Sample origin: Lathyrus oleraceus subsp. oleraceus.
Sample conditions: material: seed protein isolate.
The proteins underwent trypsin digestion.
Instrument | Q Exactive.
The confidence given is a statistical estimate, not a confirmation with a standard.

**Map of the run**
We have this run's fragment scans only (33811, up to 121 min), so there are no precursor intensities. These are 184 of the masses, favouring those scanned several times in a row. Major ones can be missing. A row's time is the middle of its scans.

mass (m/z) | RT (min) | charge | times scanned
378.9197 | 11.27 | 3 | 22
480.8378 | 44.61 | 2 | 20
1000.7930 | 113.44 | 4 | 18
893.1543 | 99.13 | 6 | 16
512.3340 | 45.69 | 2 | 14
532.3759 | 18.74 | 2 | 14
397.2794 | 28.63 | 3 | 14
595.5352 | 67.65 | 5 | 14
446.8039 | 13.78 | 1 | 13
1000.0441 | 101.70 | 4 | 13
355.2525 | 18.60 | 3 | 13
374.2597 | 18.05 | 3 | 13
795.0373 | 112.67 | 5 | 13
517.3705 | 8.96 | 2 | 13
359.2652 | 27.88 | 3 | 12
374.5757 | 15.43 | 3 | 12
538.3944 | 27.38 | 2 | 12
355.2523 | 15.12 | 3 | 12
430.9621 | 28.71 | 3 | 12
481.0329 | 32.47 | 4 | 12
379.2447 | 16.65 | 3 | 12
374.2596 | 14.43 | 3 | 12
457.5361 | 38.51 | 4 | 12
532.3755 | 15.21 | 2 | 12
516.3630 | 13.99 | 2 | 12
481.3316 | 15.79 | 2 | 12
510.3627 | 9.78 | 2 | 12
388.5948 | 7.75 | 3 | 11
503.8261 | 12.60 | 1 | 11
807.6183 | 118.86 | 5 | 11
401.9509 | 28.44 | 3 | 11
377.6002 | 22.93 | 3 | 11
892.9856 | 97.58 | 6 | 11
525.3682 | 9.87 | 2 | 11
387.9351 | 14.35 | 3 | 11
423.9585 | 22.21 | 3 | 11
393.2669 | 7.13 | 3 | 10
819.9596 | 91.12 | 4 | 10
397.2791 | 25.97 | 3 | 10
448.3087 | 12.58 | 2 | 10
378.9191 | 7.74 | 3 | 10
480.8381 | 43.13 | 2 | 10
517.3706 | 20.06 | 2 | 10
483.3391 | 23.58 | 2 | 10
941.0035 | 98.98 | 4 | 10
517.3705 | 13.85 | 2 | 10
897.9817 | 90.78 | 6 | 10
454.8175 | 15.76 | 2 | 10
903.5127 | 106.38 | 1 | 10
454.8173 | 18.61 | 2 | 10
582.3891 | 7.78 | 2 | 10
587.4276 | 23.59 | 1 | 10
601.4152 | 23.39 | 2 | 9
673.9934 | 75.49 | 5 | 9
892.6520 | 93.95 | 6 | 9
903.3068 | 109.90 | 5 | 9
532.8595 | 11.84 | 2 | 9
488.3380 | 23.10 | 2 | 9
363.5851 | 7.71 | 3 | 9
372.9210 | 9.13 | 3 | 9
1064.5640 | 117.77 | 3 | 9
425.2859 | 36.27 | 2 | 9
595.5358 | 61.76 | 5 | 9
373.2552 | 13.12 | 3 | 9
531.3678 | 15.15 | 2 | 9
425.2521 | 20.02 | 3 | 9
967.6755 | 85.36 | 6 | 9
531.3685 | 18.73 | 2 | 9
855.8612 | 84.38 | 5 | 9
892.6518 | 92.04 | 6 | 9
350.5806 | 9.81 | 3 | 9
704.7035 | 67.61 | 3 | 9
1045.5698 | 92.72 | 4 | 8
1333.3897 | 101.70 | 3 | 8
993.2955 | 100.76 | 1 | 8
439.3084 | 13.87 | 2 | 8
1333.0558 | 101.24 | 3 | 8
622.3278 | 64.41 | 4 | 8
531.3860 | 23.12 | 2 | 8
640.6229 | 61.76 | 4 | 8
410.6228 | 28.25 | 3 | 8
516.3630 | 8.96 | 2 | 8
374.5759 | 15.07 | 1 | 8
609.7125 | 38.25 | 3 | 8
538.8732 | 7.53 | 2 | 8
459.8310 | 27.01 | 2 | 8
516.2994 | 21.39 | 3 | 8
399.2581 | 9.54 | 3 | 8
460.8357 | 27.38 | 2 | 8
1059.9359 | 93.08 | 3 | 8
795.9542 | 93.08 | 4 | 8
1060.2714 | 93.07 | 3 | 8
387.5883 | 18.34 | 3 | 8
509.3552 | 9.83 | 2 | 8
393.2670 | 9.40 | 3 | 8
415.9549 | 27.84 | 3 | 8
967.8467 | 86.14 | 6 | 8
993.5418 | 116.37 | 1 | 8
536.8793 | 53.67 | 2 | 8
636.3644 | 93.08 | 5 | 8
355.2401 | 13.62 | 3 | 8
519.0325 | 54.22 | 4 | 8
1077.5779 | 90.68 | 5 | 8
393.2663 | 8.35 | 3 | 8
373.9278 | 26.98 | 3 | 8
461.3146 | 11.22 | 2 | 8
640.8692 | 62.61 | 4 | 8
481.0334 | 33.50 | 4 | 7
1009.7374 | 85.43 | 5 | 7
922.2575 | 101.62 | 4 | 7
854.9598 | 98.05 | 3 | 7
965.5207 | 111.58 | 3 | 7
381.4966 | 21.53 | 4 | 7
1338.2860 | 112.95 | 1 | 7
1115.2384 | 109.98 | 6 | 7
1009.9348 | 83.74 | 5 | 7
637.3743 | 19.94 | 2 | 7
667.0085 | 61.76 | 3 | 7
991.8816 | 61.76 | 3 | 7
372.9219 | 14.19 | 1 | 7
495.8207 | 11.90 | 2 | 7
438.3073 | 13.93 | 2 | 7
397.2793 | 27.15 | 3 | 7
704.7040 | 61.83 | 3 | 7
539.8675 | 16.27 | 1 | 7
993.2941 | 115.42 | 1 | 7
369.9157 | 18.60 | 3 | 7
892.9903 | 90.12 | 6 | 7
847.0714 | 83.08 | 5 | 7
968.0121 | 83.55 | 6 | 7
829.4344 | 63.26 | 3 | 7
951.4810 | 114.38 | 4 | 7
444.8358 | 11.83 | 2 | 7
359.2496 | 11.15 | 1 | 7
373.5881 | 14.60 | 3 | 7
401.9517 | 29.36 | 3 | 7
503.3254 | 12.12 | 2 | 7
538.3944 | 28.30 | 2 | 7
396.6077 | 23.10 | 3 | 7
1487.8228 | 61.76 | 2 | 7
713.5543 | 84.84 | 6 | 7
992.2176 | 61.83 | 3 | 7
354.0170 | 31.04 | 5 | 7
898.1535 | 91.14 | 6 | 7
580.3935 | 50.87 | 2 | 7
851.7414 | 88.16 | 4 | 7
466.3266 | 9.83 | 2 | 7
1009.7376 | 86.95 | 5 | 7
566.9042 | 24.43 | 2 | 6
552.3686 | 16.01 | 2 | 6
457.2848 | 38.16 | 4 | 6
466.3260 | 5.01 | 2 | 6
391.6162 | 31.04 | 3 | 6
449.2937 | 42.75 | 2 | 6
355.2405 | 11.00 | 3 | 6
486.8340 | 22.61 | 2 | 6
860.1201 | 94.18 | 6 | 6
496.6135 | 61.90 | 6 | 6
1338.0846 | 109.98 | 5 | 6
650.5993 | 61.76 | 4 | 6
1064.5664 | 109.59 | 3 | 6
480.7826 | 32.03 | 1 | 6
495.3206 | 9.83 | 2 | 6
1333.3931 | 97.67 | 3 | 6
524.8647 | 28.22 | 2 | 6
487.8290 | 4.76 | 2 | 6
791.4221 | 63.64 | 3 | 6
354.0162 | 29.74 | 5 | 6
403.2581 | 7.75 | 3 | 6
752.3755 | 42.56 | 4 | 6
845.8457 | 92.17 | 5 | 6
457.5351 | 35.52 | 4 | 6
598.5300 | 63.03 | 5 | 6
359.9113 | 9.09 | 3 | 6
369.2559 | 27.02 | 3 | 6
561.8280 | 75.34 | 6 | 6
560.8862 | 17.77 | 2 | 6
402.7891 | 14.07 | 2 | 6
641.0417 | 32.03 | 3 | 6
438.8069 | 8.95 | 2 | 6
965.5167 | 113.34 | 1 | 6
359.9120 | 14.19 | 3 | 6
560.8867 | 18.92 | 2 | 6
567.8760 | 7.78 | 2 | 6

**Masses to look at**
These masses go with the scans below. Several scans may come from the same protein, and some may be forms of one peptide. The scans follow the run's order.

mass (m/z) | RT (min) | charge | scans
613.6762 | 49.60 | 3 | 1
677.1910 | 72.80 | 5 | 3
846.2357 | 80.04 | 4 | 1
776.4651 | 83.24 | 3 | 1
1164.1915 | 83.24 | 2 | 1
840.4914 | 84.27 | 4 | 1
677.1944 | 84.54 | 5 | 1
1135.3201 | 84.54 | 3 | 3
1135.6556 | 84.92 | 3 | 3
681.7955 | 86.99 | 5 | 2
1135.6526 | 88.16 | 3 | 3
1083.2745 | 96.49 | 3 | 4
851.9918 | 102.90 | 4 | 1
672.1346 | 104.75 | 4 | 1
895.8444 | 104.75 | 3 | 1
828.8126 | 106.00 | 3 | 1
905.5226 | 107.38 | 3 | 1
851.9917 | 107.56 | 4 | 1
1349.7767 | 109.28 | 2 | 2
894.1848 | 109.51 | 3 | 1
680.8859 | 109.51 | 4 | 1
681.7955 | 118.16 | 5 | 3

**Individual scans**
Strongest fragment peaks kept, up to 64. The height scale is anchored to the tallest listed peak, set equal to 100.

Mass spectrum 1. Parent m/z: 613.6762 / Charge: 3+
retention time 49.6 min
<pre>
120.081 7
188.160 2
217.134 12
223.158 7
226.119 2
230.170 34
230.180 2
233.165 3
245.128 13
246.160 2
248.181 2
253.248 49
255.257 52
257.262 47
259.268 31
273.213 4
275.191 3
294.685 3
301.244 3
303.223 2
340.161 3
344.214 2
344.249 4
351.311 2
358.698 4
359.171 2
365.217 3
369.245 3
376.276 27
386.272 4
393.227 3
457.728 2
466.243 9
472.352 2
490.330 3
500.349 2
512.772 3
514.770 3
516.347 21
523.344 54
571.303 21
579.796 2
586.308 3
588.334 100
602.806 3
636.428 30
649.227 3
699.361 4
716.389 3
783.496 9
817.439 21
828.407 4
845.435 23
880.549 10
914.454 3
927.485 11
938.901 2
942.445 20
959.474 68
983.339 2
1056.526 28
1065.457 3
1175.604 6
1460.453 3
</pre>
Putative peptide: [TMT6plex]-RSDQENPFIFK[TMT6plex] (secure, 99%)
Source protein: Vicilin 47k (vc-2, D3VNE2)
Fragment annotation: imm(F) 120.081, PF-28 internal 217.134, whole tag 230.170, PF internal 245.128, b4^2 358.698, NPF internal 359.171, y1 376.276, b1 386.272, y2 523.344, b3-17 571.303, b3 588.334, y3 636.428, b4-17 699.361, b4 716.389, y4 783.496, a5 817.439, b5-17 828.407, b5 845.435, y5 880.549, b6-17 942.445, b6 959.474, b7 1056.526

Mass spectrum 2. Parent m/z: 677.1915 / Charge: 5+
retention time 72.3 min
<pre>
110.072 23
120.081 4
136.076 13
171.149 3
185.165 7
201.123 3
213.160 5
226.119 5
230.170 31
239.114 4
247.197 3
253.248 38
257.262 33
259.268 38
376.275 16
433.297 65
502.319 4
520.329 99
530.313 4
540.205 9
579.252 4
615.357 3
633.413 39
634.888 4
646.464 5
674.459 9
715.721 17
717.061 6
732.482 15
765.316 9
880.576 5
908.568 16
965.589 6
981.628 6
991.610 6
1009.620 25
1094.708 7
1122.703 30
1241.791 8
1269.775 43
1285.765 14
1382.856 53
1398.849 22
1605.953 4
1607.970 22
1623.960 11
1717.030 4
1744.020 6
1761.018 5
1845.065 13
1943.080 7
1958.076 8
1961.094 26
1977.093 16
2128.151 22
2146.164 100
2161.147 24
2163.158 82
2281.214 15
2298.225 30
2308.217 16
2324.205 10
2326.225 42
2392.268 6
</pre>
Putative peptide: [+229.1629]-SK[+229.1629]PRTLFLPQC[+45.9877]TDADFILVVLSGK[+229.1629] (probable, 90%)
Source protein: a variant or close relative of Vicilin 47k (vc-2, D3VNE2)
Fragment annotation: imm(F) 120.081, whole tag 230.170, y1 376.275, y2 433.297, y3-18 502.319, y3 520.329, PRTLF internal 615.357, y4 633.413, a2 646.464, b2 674.459, y5 732.482

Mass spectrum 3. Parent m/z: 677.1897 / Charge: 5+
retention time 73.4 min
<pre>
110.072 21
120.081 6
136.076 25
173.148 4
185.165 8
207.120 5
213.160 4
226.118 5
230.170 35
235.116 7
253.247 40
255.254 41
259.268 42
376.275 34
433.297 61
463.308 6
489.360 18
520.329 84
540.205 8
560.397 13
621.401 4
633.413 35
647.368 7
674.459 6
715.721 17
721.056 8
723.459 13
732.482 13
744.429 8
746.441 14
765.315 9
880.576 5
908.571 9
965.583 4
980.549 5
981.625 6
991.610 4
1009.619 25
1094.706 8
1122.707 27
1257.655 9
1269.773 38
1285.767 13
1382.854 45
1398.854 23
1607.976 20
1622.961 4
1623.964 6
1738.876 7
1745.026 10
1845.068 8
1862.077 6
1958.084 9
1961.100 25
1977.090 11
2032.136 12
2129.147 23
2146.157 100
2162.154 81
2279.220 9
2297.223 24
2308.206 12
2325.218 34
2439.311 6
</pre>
The same precursor as scan 2. Recurring here: scan 2's b2, y1, y2, y3, y4 and y5.
Putative peptide: [+229.1629]-SK[+229.1629]PRTLFLPQC[+45.9877]TDADFILVVLSGK[+229.1629] (probable, 90%)
Source protein: a variant or close relative of Vicilin 47k (vc-2, D3VNE2)
Fragment annotation: imm(F) 120.081, whole tag 230.170, y1 376.275, y2 433.297, y3 520.329, y4 633.413, b2 674.459, y5 732.482, a16 2297.223, b16-17 2308.206, b16 2325.218

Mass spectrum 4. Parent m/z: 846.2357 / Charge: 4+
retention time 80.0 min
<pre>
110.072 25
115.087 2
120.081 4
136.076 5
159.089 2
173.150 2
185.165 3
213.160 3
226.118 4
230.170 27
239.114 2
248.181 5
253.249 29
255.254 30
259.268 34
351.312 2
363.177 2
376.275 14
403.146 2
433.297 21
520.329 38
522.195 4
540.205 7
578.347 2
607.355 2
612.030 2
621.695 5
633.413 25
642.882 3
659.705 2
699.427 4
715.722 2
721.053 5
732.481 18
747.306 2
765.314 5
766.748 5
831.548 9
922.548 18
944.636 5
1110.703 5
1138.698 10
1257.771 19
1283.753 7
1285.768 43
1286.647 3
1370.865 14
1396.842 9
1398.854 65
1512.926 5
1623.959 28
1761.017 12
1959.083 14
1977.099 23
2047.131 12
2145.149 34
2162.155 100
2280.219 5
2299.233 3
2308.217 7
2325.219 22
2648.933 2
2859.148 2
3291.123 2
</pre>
Same neutral mass as scan 3, in a different charge state, but 7 min later. Shared peaks include that scan's b16, y1, y2, y3, y4 and y5.
Putative peptide: [+229.1629]-SK[+229.1629]PRTLFLPQC[+45.9877]TDADFILVVLSGK[+229.1629] (probable, 90%)
Source protein: a variant or close relative of Vicilin 47k (vc-2, D3VNE2)
Fragment annotation: imm(F) 120.081, whole tag 230.170, y1 376.275, y2 433.297, y3 520.329, y4 633.413, y5 732.481, y6 831.548, y7 944.636, b16 2325.219

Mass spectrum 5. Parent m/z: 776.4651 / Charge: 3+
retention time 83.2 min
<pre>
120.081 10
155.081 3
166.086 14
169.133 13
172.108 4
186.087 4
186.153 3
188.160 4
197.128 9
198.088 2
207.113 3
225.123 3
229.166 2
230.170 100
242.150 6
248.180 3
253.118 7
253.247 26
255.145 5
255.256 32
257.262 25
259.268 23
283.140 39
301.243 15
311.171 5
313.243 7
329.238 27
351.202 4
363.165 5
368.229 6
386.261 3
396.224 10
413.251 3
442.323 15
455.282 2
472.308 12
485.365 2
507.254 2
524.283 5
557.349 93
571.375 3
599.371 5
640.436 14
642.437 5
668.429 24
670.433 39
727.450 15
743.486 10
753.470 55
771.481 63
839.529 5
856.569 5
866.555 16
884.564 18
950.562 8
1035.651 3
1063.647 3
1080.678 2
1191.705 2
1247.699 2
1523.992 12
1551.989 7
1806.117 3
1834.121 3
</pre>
Putative peptide: [TMT6plex]-VLDLTIPVNK[TMT6plex]PGQLQSF (secure, 99%)
Source protein: a variant or close relative of Vicilin 47k (vc-2, D3VNE2)
Fragment annotation: imm(F) 120.081, PG internal 155.081, y1 166.086, PV-28 internal 169.133, GQ internal 186.087, PV internal 197.128, whole tag 230.170, QL internal 242.150, y2 253.118, PGQ internal 283.140, a1 301.243, PVN internal 311.171, b1 329.238, y3-18 363.165, PGQL internal 396.224, b2 442.323, NK[TMT6plex] internal 472.308, PGQLQ internal 524.283, b3 557.349, VNK[TMT6plex] internal 571.375, a4 642.437, PVNK[TMT6plex] internal 668.429, b4 670.433, a5 743.486, b5-18 753.470, b5 771.481, a6 856.569, b6-18 866.555, b6 884.564, b8 1080.678, y9 1247.699, a10 1523.992, b10 1551.989, a13 1806.117, b13 1834.121

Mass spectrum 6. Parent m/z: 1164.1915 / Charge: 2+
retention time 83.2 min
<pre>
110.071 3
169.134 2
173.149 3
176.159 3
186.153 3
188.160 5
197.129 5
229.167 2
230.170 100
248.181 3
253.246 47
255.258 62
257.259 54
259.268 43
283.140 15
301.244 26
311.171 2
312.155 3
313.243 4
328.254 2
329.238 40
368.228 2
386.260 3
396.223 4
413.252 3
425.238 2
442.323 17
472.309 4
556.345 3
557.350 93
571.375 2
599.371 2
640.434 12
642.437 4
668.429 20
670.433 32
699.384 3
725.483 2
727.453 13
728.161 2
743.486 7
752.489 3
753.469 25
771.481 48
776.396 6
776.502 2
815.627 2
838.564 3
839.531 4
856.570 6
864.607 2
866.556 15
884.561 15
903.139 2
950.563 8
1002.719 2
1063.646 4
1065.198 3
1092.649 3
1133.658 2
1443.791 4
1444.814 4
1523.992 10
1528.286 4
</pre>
Same neutral mass as scan 5, at another charge and at about the same time. Shared peaks include scan 5's b1, b2, b3, b4, b5 and b6.
Putative peptide: [TMT6plex]-VLDLTIPVNK[TMT6plex]PGQLQSF (secure, 99%)
Source protein: a variant or close relative of Vicilin 47k (vc-2, D3VNE2)
Fragment annotation: whole tag 230.170, PGQ internal 283.140, a1 301.244, PVN internal 311.171, b1 329.238, PGQL internal 396.223, b2 442.323, b3 557.350, VNK[TMT6plex] internal 571.375, a4 642.437, PVNK[TMT6plex] internal 668.429, b4 670.433, a5 743.486, b5-18 753.469, b5 771.481, y7 776.396, b10^2 776.502, a6 856.570, b6-18 866.556, b6 884.561, y8 1133.658

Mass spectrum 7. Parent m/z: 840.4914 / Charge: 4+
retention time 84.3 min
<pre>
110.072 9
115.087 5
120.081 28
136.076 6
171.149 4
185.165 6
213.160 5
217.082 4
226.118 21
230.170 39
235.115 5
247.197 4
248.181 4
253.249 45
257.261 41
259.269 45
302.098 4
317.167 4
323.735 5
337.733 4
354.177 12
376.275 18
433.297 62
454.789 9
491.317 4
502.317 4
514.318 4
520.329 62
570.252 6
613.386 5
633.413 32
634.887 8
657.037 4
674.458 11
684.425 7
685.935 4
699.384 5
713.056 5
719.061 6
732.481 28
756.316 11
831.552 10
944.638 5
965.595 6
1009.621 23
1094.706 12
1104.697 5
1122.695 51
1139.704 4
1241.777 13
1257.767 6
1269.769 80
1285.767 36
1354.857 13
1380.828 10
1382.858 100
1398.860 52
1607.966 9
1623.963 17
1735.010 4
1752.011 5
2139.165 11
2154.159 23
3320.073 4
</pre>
Putative peptide: [TMT6plex]-SK[TMT6plex]PHTLFLPQYTD[Dehydrated]ADFILVVLSGK[TMT6plex] (outside chance, 25%); alternatively [TMT6plex]-SK[TMT6plex]PHTLFLPQYTDAD[Dehydrated]FILVVLSGK[TMT6plex] (outside chance, 25%); alternatively [TMT6plex]-SK[TMT6plex]PHTLFLPQYT[Dehydrated]DADFILVVLSGK[TMT6plex] (outside chance, 20%); alternatively [TMT6plex]-SK[TMT6plex]PHTIFLPQYT[Dehydrated]DADFILVVLSGK[TMT6plex] (outside chance, 20%)
Source protein: a variant or close relative of Vicilin 47k (vc-2, D3VNE2)
Fragment annotation (top candidate): imm(H) 110.072, imm(F) 120.081, imm(Y) 136.076, LV-28 internal 185.165, LV internal 213.160, PQ internal 226.118, whole tag 230.170, b2^2 337.733, y1 376.275, y2 433.297, b4^2 454.789, y3-18 502.317, y3 520.329, y4 633.413, b13^3 657.037, b2 674.458, b15^3 719.061, y5 732.481, y6 831.552, y7 944.638, b5 1009.621, a6 1094.706, b6-18 1104.697, b6 1122.695, a7 1241.777, b7 1269.769, a8 1354.857, b8 1382.858, b10 1607.966

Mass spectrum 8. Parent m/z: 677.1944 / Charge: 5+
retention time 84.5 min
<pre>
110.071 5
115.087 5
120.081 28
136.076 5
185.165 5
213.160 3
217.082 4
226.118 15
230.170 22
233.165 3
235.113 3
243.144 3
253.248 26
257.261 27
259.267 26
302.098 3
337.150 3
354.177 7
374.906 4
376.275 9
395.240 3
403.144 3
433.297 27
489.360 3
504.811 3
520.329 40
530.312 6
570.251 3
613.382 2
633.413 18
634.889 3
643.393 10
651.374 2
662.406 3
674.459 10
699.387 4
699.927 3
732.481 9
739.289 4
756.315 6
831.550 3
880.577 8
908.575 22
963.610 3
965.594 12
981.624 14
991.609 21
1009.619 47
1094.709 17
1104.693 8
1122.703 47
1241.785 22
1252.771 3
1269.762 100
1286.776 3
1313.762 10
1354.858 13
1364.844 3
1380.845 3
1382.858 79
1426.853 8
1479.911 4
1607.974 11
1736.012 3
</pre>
The same precursor as scan 2, but 12 min later. Recurring here: that scan's b2, y1, y2, y3, y4 and y5.
Putative peptide: [+229.1629]-SK[+229.1629]PRTLFLPQC[+45.9877]TDADFILVVLSGK[+229.1629] (probable, 90%)
Source protein: a variant or close relative of Vicilin 47k (vc-2, D3VNE2)
Fragment annotation: imm(F) 120.081, whole tag 230.170, y1 376.275, y2 433.297, y3 520.329, y4 633.413, b2 674.459, y5 732.481, y6 831.550

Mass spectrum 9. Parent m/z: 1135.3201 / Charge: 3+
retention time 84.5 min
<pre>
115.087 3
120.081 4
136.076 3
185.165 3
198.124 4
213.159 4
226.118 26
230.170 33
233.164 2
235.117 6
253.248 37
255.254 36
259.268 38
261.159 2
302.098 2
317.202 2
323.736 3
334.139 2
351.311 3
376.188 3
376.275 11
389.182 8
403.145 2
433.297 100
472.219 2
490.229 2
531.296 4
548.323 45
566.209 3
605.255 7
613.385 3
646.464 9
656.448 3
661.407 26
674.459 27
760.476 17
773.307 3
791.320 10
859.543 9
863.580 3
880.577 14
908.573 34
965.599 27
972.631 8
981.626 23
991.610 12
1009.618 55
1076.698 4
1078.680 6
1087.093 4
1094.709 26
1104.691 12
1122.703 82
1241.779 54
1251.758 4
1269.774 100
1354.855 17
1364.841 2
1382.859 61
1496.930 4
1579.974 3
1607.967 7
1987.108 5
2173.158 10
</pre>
Putative peptide: [TMT6plex]-SK[TMT6plex]PHTLFLPQYTDADFILVVLNGK[TMT6plex] (secure, 99%)
Source protein: Vicilin 47k (vc-2, D3VNE2)
Fragment annotation: imm(F) 120.081, imm(Y) 136.076, LV-28 internal 185.165, PQ-28 internal 198.124, LV internal 213.159, PQ internal 226.118, whole tag 230.170, LF-28 internal 233.164, PH internal 235.117, LF internal 261.159, DAD internal 302.098, b1 317.202, ADF internal 334.139, DFI internal 376.188, y1 376.275, PQY internal 389.182, TDAD internal 403.145, y2 433.297, PQYT internal 490.229, PQYTD internal 605.255, a2 646.464, b2-18 656.448, b2 674.459, a4 880.577, b4 908.573, a5 981.626, b5-18 991.610, b5 1009.618, b15^2 1087.093, a6 1094.709, b6-18 1104.691, b6 1122.703, a7 1241.779, b7-18 1251.758, b7 1269.774, a8 1354.855, b8-18 1364.841, b8 1382.859, a10 1579.974, b10 1607.967, b13 1987.108, b15 2173.158

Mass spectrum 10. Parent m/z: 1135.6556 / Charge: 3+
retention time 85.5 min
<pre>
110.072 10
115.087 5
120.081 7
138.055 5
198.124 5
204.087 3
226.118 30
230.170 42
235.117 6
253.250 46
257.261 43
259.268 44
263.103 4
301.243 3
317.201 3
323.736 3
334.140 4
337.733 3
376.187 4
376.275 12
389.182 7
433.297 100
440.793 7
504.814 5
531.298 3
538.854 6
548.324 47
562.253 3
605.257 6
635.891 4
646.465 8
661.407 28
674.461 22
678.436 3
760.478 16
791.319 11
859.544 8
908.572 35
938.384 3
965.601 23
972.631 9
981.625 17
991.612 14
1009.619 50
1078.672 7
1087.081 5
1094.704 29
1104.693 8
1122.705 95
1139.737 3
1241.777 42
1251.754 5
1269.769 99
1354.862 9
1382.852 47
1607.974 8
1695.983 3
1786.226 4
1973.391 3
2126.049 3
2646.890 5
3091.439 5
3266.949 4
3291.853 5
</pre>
Compared with scan 9, the neutral mass is about 1.01 Da heavier. The peaks in common include scan 9's b5, b6, b7, b8, b10, b15^2, y1 and y2.
Putative peptide: [TMT6plex]-SK[TMT6plex]PHTLFLPQYTDADFILVVLN[Deamidated]GK[TMT6plex] (secure, 99%)
Source protein: Vicilin 47k (vc-2, D3VNE2)
Fragment annotation: imm(H) 110.072, imm(F) 120.081, PQ-28 internal 198.124, PQ internal 226.118, whole tag 230.170, PH internal 235.117, DF internal 263.103, b1 317.201, ADF internal 334.140, b2^2 337.733, DFI internal 376.187, y1 376.275, PQY internal 389.182, y2 433.297, y3-17 531.298, y3 548.324, PQYTD internal 605.257, a2 646.465, y4 661.407, b2 674.461, y5 760.478, y6 859.544, b4 908.572, y7 972.631, a5 981.625, b5-18 991.612, b5 1009.619, b15^2 1087.081, a6 1094.704, b6-18 1104.693, b6 1122.705, a7 1241.777, b7-18 1251.754, b7 1269.769, a8 1354.862, b8 1382.852, b10 1607.974

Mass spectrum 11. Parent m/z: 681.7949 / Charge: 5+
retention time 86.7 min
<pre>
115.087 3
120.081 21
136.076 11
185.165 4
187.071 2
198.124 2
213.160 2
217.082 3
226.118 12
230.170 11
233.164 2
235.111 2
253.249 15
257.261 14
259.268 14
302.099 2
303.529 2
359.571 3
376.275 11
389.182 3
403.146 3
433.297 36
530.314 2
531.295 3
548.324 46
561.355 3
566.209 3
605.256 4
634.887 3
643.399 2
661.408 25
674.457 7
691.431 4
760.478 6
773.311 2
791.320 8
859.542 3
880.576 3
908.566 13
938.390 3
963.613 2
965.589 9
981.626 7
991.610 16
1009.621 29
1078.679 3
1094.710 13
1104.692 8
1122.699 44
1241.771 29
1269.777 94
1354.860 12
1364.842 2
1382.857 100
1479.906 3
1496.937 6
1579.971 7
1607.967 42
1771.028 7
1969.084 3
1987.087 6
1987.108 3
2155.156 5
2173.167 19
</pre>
Putative peptide: [TMT6plex]-SK[TMT6plex]PHTLFLPQYTDADFILVVLS[Formyl]GK[TMT6plex] (uncertain, 45%); alternatively [TMT6plex]-SK[TMT6plex]PHTIFLPQYTDADFILVVLS[Formyl]GK[TMT6plex] (uncertain, 45%)
Source protein: a variant or close relative of Vicilin 47k (vc-2, D3VNE2)
Fragment annotation (top candidate): imm(F) 120.081, imm(Y) 136.076, LV-28 internal 185.165, DA internal 187.071, PQ-28 internal 198.124, LV internal 213.160, TD internal 217.082, PQ internal 226.118, whole tag 230.170, DAD internal 302.099, b4^3 303.529, y1 376.275, PQY internal 389.182, TDAD internal 403.146, y2 433.297, y3-18 530.314, y3-17 531.295, y3 548.324, PQYTD internal 605.256, y4-18 643.399, y4 661.408, b2 674.457, y5 760.478, y6 859.542, a4 880.576, b4 908.566, a5 981.626, b5-18 991.610, b5 1009.621, a6 1094.710, b6-18 1104.692, b6 1122.699, a7 1241.771, b7 1269.777, a8 1354.860, b8-18 1364.842, b8 1382.857, b9 1479.906, a10 1579.971, b10 1607.967, b11 1771.028, b13-18 1969.084, b13 1987.108, b15-18 2155.156, b15 2173.167

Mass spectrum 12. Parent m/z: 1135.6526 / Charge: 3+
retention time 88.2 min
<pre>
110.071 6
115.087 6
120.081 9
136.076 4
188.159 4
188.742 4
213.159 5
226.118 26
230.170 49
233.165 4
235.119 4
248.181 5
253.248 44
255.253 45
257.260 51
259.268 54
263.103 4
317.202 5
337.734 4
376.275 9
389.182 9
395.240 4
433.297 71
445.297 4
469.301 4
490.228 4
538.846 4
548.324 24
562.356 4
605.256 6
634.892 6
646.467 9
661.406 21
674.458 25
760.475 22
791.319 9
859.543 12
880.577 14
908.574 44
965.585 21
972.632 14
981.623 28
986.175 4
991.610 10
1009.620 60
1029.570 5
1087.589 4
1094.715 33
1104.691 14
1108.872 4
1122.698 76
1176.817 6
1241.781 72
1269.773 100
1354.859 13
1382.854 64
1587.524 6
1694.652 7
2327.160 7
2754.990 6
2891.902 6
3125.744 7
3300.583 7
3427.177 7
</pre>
Putative peptide: [TMT6plex]-SK[TMT6plex]PHTLFLPQYTDADFILVVLS[Formyl]GK[TMT6plex] (uncertain, 45%); alternatively [TMT6plex]-SK[TMT6plex]PHTIFLPQYTDADFILVVLS[Formyl]GK[TMT6plex] (uncertain, 45%)
Source protein: a variant or close relative of Vicilin 47k (vc-2, D3VNE2)
Fragment annotation (top candidate): imm(H) 110.071, imm(F) 120.081, imm(Y) 136.076, LV internal 213.159, PQ internal 226.118, whole tag 230.170, PH internal 235.119, DF internal 263.103, b1 317.202, b2^2 337.734, y1 376.275, PQY internal 389.182, y2 433.297, PQYT internal 490.228, y3 548.324, PQYTD internal 605.256, a2 646.467, y4 661.406, b2 674.458, y5 760.475, y6 859.543, a4 880.577, b4 908.574, y7 972.632, a5 981.623, b5-18 991.610, b5 1009.620, b14^2 1029.570, a6 1094.715, b6-18 1104.691, b6 1122.698, a7 1241.781, b7 1269.773, a8 1354.859, b8 1382.854

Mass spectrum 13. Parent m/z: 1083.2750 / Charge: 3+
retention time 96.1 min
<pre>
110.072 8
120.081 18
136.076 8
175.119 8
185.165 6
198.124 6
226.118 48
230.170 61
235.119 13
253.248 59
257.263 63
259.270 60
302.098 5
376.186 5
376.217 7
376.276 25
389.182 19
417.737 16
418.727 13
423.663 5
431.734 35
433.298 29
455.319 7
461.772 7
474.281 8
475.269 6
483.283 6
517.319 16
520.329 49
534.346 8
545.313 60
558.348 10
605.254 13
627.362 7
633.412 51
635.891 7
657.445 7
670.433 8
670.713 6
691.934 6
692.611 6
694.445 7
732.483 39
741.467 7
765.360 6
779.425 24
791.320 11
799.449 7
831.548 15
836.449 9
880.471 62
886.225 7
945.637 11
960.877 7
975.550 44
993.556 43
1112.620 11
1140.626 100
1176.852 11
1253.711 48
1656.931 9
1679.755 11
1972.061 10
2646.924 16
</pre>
Putative peptide: [TMT6plex]-SK[Succinyl]PHTLFLPQYTDADFILVVLSGK[TMT6plex] (uncertain, 45%); alternatively [TMT6plex]-SK[Succinyl]PHTIFLPQYTDADFILVVLSGK[TMT6plex] (uncertain, 45%)
Source protein: a variant or close relative of Vicilin 47k (vc-2, D3VNE2)
Fragment annotation (top candidate): imm(H) 110.072, imm(F) 120.081, imm(Y) 136.076, PQ-28 internal 198.124, PQ internal 226.118, whole tag 230.170, PH internal 235.119, DAD internal 302.098, DFI internal 376.186, y1 376.276, PQY internal 389.182, b5-18^2 431.734, y2 433.298, a2 517.319, y3 520.329, b2 545.313, PQYTD internal 605.254, b8^2 627.362, y4 633.412, y5 732.483, b4 779.425, y6 831.548, b5 880.471, b6-18 975.550, b6 993.556, b7 1140.626, b8 1253.711

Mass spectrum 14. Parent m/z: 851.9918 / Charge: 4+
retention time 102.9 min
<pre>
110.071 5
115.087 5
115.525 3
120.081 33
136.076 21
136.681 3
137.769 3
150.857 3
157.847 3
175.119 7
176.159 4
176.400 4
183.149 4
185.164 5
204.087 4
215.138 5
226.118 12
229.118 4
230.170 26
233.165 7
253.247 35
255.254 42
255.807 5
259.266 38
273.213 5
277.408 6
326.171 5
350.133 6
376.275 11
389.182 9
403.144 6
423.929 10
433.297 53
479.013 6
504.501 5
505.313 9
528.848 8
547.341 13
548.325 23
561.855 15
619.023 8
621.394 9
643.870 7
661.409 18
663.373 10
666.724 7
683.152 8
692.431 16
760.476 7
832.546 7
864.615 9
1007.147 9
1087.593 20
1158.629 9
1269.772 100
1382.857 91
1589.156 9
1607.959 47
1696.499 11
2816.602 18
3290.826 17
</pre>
Putative peptide: [TMT6plex]-SK[TMT6plex]PHTLFLPQYTDADFILVVLS[Formyl]GK[TMT6plex] (outside chance, 20%); alternatively [TMT6plex]-SK[TMT6plex]PHTIFLPQYTDADFILVVLS[Formyl]GK[TMT6plex] (outside chance, 20%); alternatively something else (uncertain, 60%)
Source protein: a variant or close relative of Vicilin 47k (vc-2, D3VNE2), if the peptide is right
Fragment annotation (top candidate): imm(H) 110.071, imm(F) 120.081, imm(Y) 136.076, TL internal 215.138, PQ internal 226.118, LS[Formyl] internal 229.118, whole tag 230.170, y1 376.275, PQY internal 389.182, TDAD internal 403.144, b7^3 423.929, y2 433.297, b5^2 505.313, y3 548.325, b6^2 561.855, y4 661.409, y5 760.476, b7 1269.772, b8 1382.857, b10 1607.959

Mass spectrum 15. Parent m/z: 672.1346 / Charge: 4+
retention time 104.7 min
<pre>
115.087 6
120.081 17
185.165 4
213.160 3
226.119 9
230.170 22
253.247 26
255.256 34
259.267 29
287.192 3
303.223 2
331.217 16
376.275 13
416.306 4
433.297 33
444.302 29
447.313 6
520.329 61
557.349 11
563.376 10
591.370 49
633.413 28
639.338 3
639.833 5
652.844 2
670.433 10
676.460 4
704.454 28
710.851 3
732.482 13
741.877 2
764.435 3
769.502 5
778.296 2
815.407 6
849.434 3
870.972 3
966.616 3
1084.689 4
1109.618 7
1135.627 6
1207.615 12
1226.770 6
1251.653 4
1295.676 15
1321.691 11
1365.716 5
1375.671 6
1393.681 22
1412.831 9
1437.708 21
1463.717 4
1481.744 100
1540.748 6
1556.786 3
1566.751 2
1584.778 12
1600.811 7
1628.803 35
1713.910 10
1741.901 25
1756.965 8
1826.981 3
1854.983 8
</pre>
Putative peptide: [+229.1629]-TLFLPQC[+45.9877]TDADFILVVLSGK[+229.1629] picked at isotope +1 (probable, 90%)
Source protein: a variant or close relative of Vicilin 47k (vc-2, D3VNE2)
Fragment annotation: imm(F) 120.081, whole tag 230.170, a1 303.223, b1 331.217, y1 376.275, a2 416.306, y2 433.297, b2 444.302, y3 520.329, a3 563.376, b3 591.370, y4 633.413, a4 676.460, b4 704.454, y5 732.482

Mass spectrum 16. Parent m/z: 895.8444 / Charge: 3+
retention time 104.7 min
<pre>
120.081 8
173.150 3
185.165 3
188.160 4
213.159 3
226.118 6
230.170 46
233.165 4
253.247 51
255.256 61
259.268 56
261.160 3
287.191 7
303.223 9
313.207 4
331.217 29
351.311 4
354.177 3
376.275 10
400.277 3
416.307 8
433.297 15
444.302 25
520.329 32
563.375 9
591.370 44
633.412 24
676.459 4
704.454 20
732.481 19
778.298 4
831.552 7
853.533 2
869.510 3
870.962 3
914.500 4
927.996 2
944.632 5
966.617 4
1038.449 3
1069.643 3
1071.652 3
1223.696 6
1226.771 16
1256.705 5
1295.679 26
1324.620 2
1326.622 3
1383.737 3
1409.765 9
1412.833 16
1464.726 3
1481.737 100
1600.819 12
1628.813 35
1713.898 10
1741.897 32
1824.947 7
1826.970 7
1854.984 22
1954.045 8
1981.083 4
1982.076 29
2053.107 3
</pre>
Putative peptide: [+229.1629]-TLFLPQC[+45.9877]TDADFILVVLSGK[+229.1629] picked at isotope +1 (probable, 90%)
Source protein: a variant or close relative of Vicilin 47k (vc-2, D3VNE2)
Fragment annotation: imm(F) 120.081, whole tag 230.170, a1 303.223, b1 331.217, y1 376.275, a2 416.307, y2 433.297, b2 444.302, y3 520.329, a3 563.375, b3 591.370, y4 633.412, a4 676.459, b4 704.454, y5 732.481, y6 831.552, y7 944.632

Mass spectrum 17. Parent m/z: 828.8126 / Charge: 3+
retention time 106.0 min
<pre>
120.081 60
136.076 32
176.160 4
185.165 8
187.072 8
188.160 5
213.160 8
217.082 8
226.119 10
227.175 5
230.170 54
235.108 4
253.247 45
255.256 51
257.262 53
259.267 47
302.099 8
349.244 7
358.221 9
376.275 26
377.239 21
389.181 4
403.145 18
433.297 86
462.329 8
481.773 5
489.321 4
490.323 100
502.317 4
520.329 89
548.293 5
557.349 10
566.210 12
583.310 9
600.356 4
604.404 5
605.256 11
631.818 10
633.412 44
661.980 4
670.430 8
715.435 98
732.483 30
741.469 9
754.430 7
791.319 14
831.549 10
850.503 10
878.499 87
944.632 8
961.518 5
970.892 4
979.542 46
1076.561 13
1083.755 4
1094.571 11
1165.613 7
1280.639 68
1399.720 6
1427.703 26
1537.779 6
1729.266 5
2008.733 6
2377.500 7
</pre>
Putative peptide: [TMT6plex]-FLPQYTDADFILVVLSGK[TMT6plex] (secure, 99%)
Source protein: a variant or close relative of Vicilin 47k (vc-2, D3VNE2)
Fragment annotation: imm(F) 120.081, imm(Y) 136.076, LV-28 internal 185.165, DA internal 187.072, LV internal 213.160, TD internal 217.082, PQ internal 226.119, IL internal 227.175, whole tag 230.170, DAD internal 302.099, a1 349.244, y1 376.275, b1 377.239, PQY internal 389.181, TDAD internal 403.145, y2 433.297, a2 462.329, b2 490.323, y3-18 502.317, y3 520.329, PQYTD internal 605.256, y4 633.412, b4 715.435, y5 732.483, y6 831.549, a5 850.503, b5 878.499, y7 944.632, b6 979.542, b7-18 1076.561, b7 1094.571, b8 1165.613, b9 1280.639, b10 1427.703

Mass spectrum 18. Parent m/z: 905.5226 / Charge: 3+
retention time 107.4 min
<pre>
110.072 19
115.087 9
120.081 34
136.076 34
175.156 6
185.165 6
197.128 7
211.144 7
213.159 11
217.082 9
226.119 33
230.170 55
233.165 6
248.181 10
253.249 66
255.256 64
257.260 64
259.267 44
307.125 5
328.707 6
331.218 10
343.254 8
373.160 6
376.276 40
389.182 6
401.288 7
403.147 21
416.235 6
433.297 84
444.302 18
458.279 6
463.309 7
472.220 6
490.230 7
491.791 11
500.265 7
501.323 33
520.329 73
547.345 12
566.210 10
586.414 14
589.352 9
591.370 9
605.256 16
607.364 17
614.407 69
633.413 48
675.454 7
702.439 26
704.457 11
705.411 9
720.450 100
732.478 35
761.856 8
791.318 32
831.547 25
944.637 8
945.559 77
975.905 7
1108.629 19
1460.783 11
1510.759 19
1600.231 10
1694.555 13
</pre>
Putative peptide: not identified

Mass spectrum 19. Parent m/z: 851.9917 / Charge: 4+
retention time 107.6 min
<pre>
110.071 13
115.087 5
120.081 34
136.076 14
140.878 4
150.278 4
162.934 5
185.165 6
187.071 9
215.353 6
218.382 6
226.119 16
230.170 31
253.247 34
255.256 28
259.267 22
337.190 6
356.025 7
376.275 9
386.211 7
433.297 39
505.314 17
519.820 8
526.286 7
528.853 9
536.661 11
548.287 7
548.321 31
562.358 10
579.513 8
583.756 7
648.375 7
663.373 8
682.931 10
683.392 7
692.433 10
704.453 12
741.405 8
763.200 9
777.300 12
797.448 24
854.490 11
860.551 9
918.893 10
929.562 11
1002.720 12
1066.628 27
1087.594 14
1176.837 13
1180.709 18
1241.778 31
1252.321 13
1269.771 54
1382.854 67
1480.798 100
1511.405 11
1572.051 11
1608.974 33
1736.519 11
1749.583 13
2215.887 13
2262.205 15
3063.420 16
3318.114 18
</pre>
The same neutral mass as scan 10, in a different charge state, but 22 min later. Recurring here: that scan's b7, b8, y1, y2 and y3.
Putative peptide: [TMT6plex]-SK[TMT6plex]PHTLFLPQYTDADFILVVLN[Deamidated]GK[TMT6plex] (probable, 90%)
Source protein: Vicilin 47k (vc-2, D3VNE2)
Fragment annotation: imm(H) 110.071, imm(F) 120.081, imm(Y) 136.076, whole tag 230.170, y1 376.275, y2 433.297, b5^2 505.314, b10^3 536.661, y3 548.321, b8-18^2 682.931, a7 1241.778, b7 1269.771, b8 1382.854

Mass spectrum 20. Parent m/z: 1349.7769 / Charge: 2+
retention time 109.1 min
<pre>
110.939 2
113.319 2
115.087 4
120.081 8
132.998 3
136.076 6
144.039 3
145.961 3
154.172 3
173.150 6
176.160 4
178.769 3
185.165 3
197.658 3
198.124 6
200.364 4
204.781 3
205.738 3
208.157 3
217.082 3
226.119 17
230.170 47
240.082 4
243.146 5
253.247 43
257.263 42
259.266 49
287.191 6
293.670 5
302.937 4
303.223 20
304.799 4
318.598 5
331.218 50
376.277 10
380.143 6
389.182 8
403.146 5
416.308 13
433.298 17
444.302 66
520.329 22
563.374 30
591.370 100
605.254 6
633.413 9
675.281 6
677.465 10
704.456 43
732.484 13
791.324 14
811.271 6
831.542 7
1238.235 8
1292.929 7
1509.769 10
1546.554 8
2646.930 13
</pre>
Putative peptide: [TMT6plex]-TLFLPQYTDADFILVVLSGK[TMT6plex] (uncertain, 50%); alternatively [TMT6plex]-TIFLPQYTDADFILVVLSGK[TMT6plex] (uncertain, 50%)
Source protein: a variant or close relative of Vicilin 47k (vc-2, D3VNE2)
Fragment annotation (top candidate): imm(F) 120.081, imm(Y) 136.076, PQ-28 internal 198.124, TD internal 217.082, PQ internal 226.119, whole tag 230.170, a1 303.223, b1 331.218, y1 376.277, YTD internal 380.143, PQY internal 389.182, TDAD internal 403.146, a2 416.308, y2 433.298, b2 444.302, y3 520.329, a3 563.374, b3 591.370, PQYTD internal 605.254, y4 633.413, b4 704.456, y5 732.484, y6 831.542

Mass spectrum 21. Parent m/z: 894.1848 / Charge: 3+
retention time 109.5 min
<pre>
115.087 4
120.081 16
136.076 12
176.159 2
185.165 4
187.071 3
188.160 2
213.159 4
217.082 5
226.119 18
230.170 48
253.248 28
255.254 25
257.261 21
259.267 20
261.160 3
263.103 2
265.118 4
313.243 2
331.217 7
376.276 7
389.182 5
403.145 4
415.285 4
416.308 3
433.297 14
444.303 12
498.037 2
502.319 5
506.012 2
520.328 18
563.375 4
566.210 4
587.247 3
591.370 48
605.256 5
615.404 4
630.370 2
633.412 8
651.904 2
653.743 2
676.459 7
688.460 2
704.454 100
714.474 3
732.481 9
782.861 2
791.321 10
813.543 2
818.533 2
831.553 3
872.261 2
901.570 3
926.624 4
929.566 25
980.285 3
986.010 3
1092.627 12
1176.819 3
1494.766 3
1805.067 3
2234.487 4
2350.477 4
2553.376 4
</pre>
Putative peptide: unassigned

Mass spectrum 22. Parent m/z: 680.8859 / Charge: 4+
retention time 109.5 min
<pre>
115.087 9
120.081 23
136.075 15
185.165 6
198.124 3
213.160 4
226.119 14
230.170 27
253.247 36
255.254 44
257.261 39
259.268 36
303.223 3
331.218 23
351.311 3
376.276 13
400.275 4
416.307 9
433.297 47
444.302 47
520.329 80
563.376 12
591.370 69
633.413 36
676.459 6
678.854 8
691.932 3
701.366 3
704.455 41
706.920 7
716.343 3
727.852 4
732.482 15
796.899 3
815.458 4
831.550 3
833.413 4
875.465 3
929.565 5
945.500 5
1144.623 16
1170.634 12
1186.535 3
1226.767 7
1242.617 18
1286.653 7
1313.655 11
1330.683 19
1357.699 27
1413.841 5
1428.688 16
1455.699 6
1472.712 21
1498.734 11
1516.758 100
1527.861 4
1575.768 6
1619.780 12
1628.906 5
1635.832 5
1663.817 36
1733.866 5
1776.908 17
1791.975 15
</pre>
Putative peptide: [TMT6plex]-TLFLPQYTDADFILVVLSGK[TMT6plex] and a sodium ion in place of a proton (+21.982 Da), position not fixed by the fragments (uncertain, 45%); alternatively [TMT6plex]-TIFLPQYTDADFILVVLSGK[TMT6plex], carrying a sodium ion in place of a proton (+21.982 Da) at an undetermined site (uncertain, 45%)
Source protein: a variant or close relative of Vicilin 47k (vc-2, D3VNE2)
Fragment annotation (top candidate): imm(F) 120.081, imm(Y) 136.075, LV-28 internal 185.165, PQ-28 internal 198.124, LV internal 213.160, PQ internal 226.119, whole tag 230.170, a1 303.223, b1 331.218, y1 376.276, a2 416.307, y2 433.297, b2 444.302, y3 520.329, a3 563.376, b3 591.370, y4 633.413, a4 676.459, b4 704.455, y5 732.482, y6 831.550, b6 929.565, b9-17 1313.655, b9 1330.683, b11-18 1498.734, b11 1516.758, y12 1527.861, y13 1628.906, a12 1635.832, b12 1663.817, b13 1776.908, y14 1791.975

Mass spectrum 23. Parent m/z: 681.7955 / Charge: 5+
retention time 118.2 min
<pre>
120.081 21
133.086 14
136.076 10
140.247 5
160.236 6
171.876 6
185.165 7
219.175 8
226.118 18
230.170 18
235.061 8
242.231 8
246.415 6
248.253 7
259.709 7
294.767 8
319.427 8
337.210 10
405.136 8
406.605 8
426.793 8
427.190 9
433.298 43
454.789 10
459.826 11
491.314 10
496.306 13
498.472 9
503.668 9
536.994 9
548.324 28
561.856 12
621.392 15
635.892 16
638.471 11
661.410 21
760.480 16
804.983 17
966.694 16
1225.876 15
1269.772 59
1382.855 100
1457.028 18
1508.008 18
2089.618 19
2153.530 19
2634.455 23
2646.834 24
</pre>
Same neutral mass as scan 19, in a different charge state, but 11 min later. Shared peaks include scan 19's b7, b8, y2 and y3.
Putative peptide: [TMT6plex]-SK[TMT6plex]PHTLFLPQYTDADFILVVLN[Deamidated]GK[TMT6plex] (probable, 90%)
Source protein: Vicilin 47k (vc-2, D3VNE2)
Fragment annotation: imm(F) 120.081, imm(Y) 136.076, PQ internal 226.118, whole tag 230.170, b5^3 337.210, y2 433.298, b4^2 454.789, b5-18^2 496.306, y3 548.324, b6^2 561.856, y4 661.410, y5 760.480, b7 1269.772, b8 1382.855, y21 2634.455

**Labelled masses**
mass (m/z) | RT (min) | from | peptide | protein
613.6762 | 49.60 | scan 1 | [TMT6plex]-RSDQENPFIFK[TMT6plex] | vc-2
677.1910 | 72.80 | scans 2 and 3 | [+229.1629]-SK[+229.1629]PRTLFLPQC[+45.9877]TDADFILVVLSGK[+229.1629] | a variant or close relative of vc-2
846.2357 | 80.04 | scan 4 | [+229.1629]-SK[+229.1629]PRTLFLPQC[+45.9877]TDADFILVVLSGK[+229.1629] | a variant or close relative of vc-2
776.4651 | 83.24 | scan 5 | [TMT6plex]-VLDLTIPVNK[TMT6plex]PGQLQSF | a variant or close relative of vc-2
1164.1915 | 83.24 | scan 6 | [TMT6plex]-VLDLTIPVNK[TMT6plex]PGQLQSF | a variant or close relative of vc-2
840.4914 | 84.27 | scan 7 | [TMT6plex]-SK[TMT6plex]PHTLFLPQYTD[Dehydrated]ADFILVVLSGK[TMT6plex] (site uncertain) | a variant or close relative of vc-2
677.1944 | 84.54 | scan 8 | [+229.1629]-SK[+229.1629]PRTLFLPQC[+45.9877]TDADFILVVLSGK[+229.1629] | a variant or close relative of vc-2
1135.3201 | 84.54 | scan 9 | [TMT6plex]-SK[TMT6plex]PHTLFLPQYTDADFILVVLNGK[TMT6plex] | vc-2
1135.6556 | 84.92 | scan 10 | [TMT6plex]-SK[TMT6plex]PHTLFLPQYTDADFILVVLN[Deamidated]GK[TMT6plex] | vc-2
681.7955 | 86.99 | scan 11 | [TMT6plex]-SK[TMT6plex]PHTLFLPQYTDADFILVVLS[Formyl]GK[TMT6plex] (I or L uncertain) | a variant or close relative of vc-2
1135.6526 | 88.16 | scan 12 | [TMT6plex]-SK[TMT6plex]PHTLFLPQYTDADFILVVLS[Formyl]GK[TMT6plex] (I or L uncertain) | a variant or close relative of vc-2
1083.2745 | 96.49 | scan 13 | [TMT6plex]-SK[Succinyl]PHTLFLPQYTDADFILVVLSGK[TMT6plex] (I or L uncertain) | a variant or close relative of vc-2
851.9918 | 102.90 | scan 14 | [TMT6plex]-SK[TMT6plex]PHTLFLPQYTDADFILVVLS[Formyl]GK[TMT6plex] (only a guess) | a variant or close relative of vc-2, if the peptide is right
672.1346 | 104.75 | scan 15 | [+229.1629]-TLFLPQC[+45.9877]TDADFILVVLSGK[+229.1629] picked at isotope +1 | a variant or close relative of vc-2
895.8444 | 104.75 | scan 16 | [+229.1629]-TLFLPQC[+45.9877]TDADFILVVLSGK[+229.1629] picked at isotope +1 | a variant or close relative of vc-2
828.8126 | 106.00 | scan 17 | [TMT6plex]-FLPQYTDADFILVVLSGK[TMT6plex] | a variant or close relative of vc-2
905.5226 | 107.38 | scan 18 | no label | -
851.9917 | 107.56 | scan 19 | [TMT6plex]-SK[TMT6plex]PHTLFLPQYTDADFILVVLN[Deamidated]GK[TMT6plex] | vc-2
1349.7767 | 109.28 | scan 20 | [TMT6plex]-TLFLPQYTDADFILVVLSGK[TMT6plex] (I or L uncertain) | a variant or close relative of vc-2
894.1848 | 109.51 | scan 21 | no label | -
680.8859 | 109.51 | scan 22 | [TMT6plex]-TLFLPQYTDADFILVVLSGK[TMT6plex] with a sodium ion in place of a proton (+21.982 Da) (unlocalised) (I or L uncertain) | a variant or close relative of vc-2
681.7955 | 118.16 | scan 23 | [TMT6plex]-SK[TMT6plex]PHTLFLPQYTDADFILVVLN[Deamidated]GK[TMT6plex] | vc-2

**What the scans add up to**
- Scans 1, 2, 3, 4, 5, 6, 7, 8, 9, 10, 11, 12, 13, 15, 16, 17, 19, 20, 22 and 23: 8 peptides of Vicilin 47k (vc-2, D3VNE2) or of its close relatives. Scan 14 may belong here too.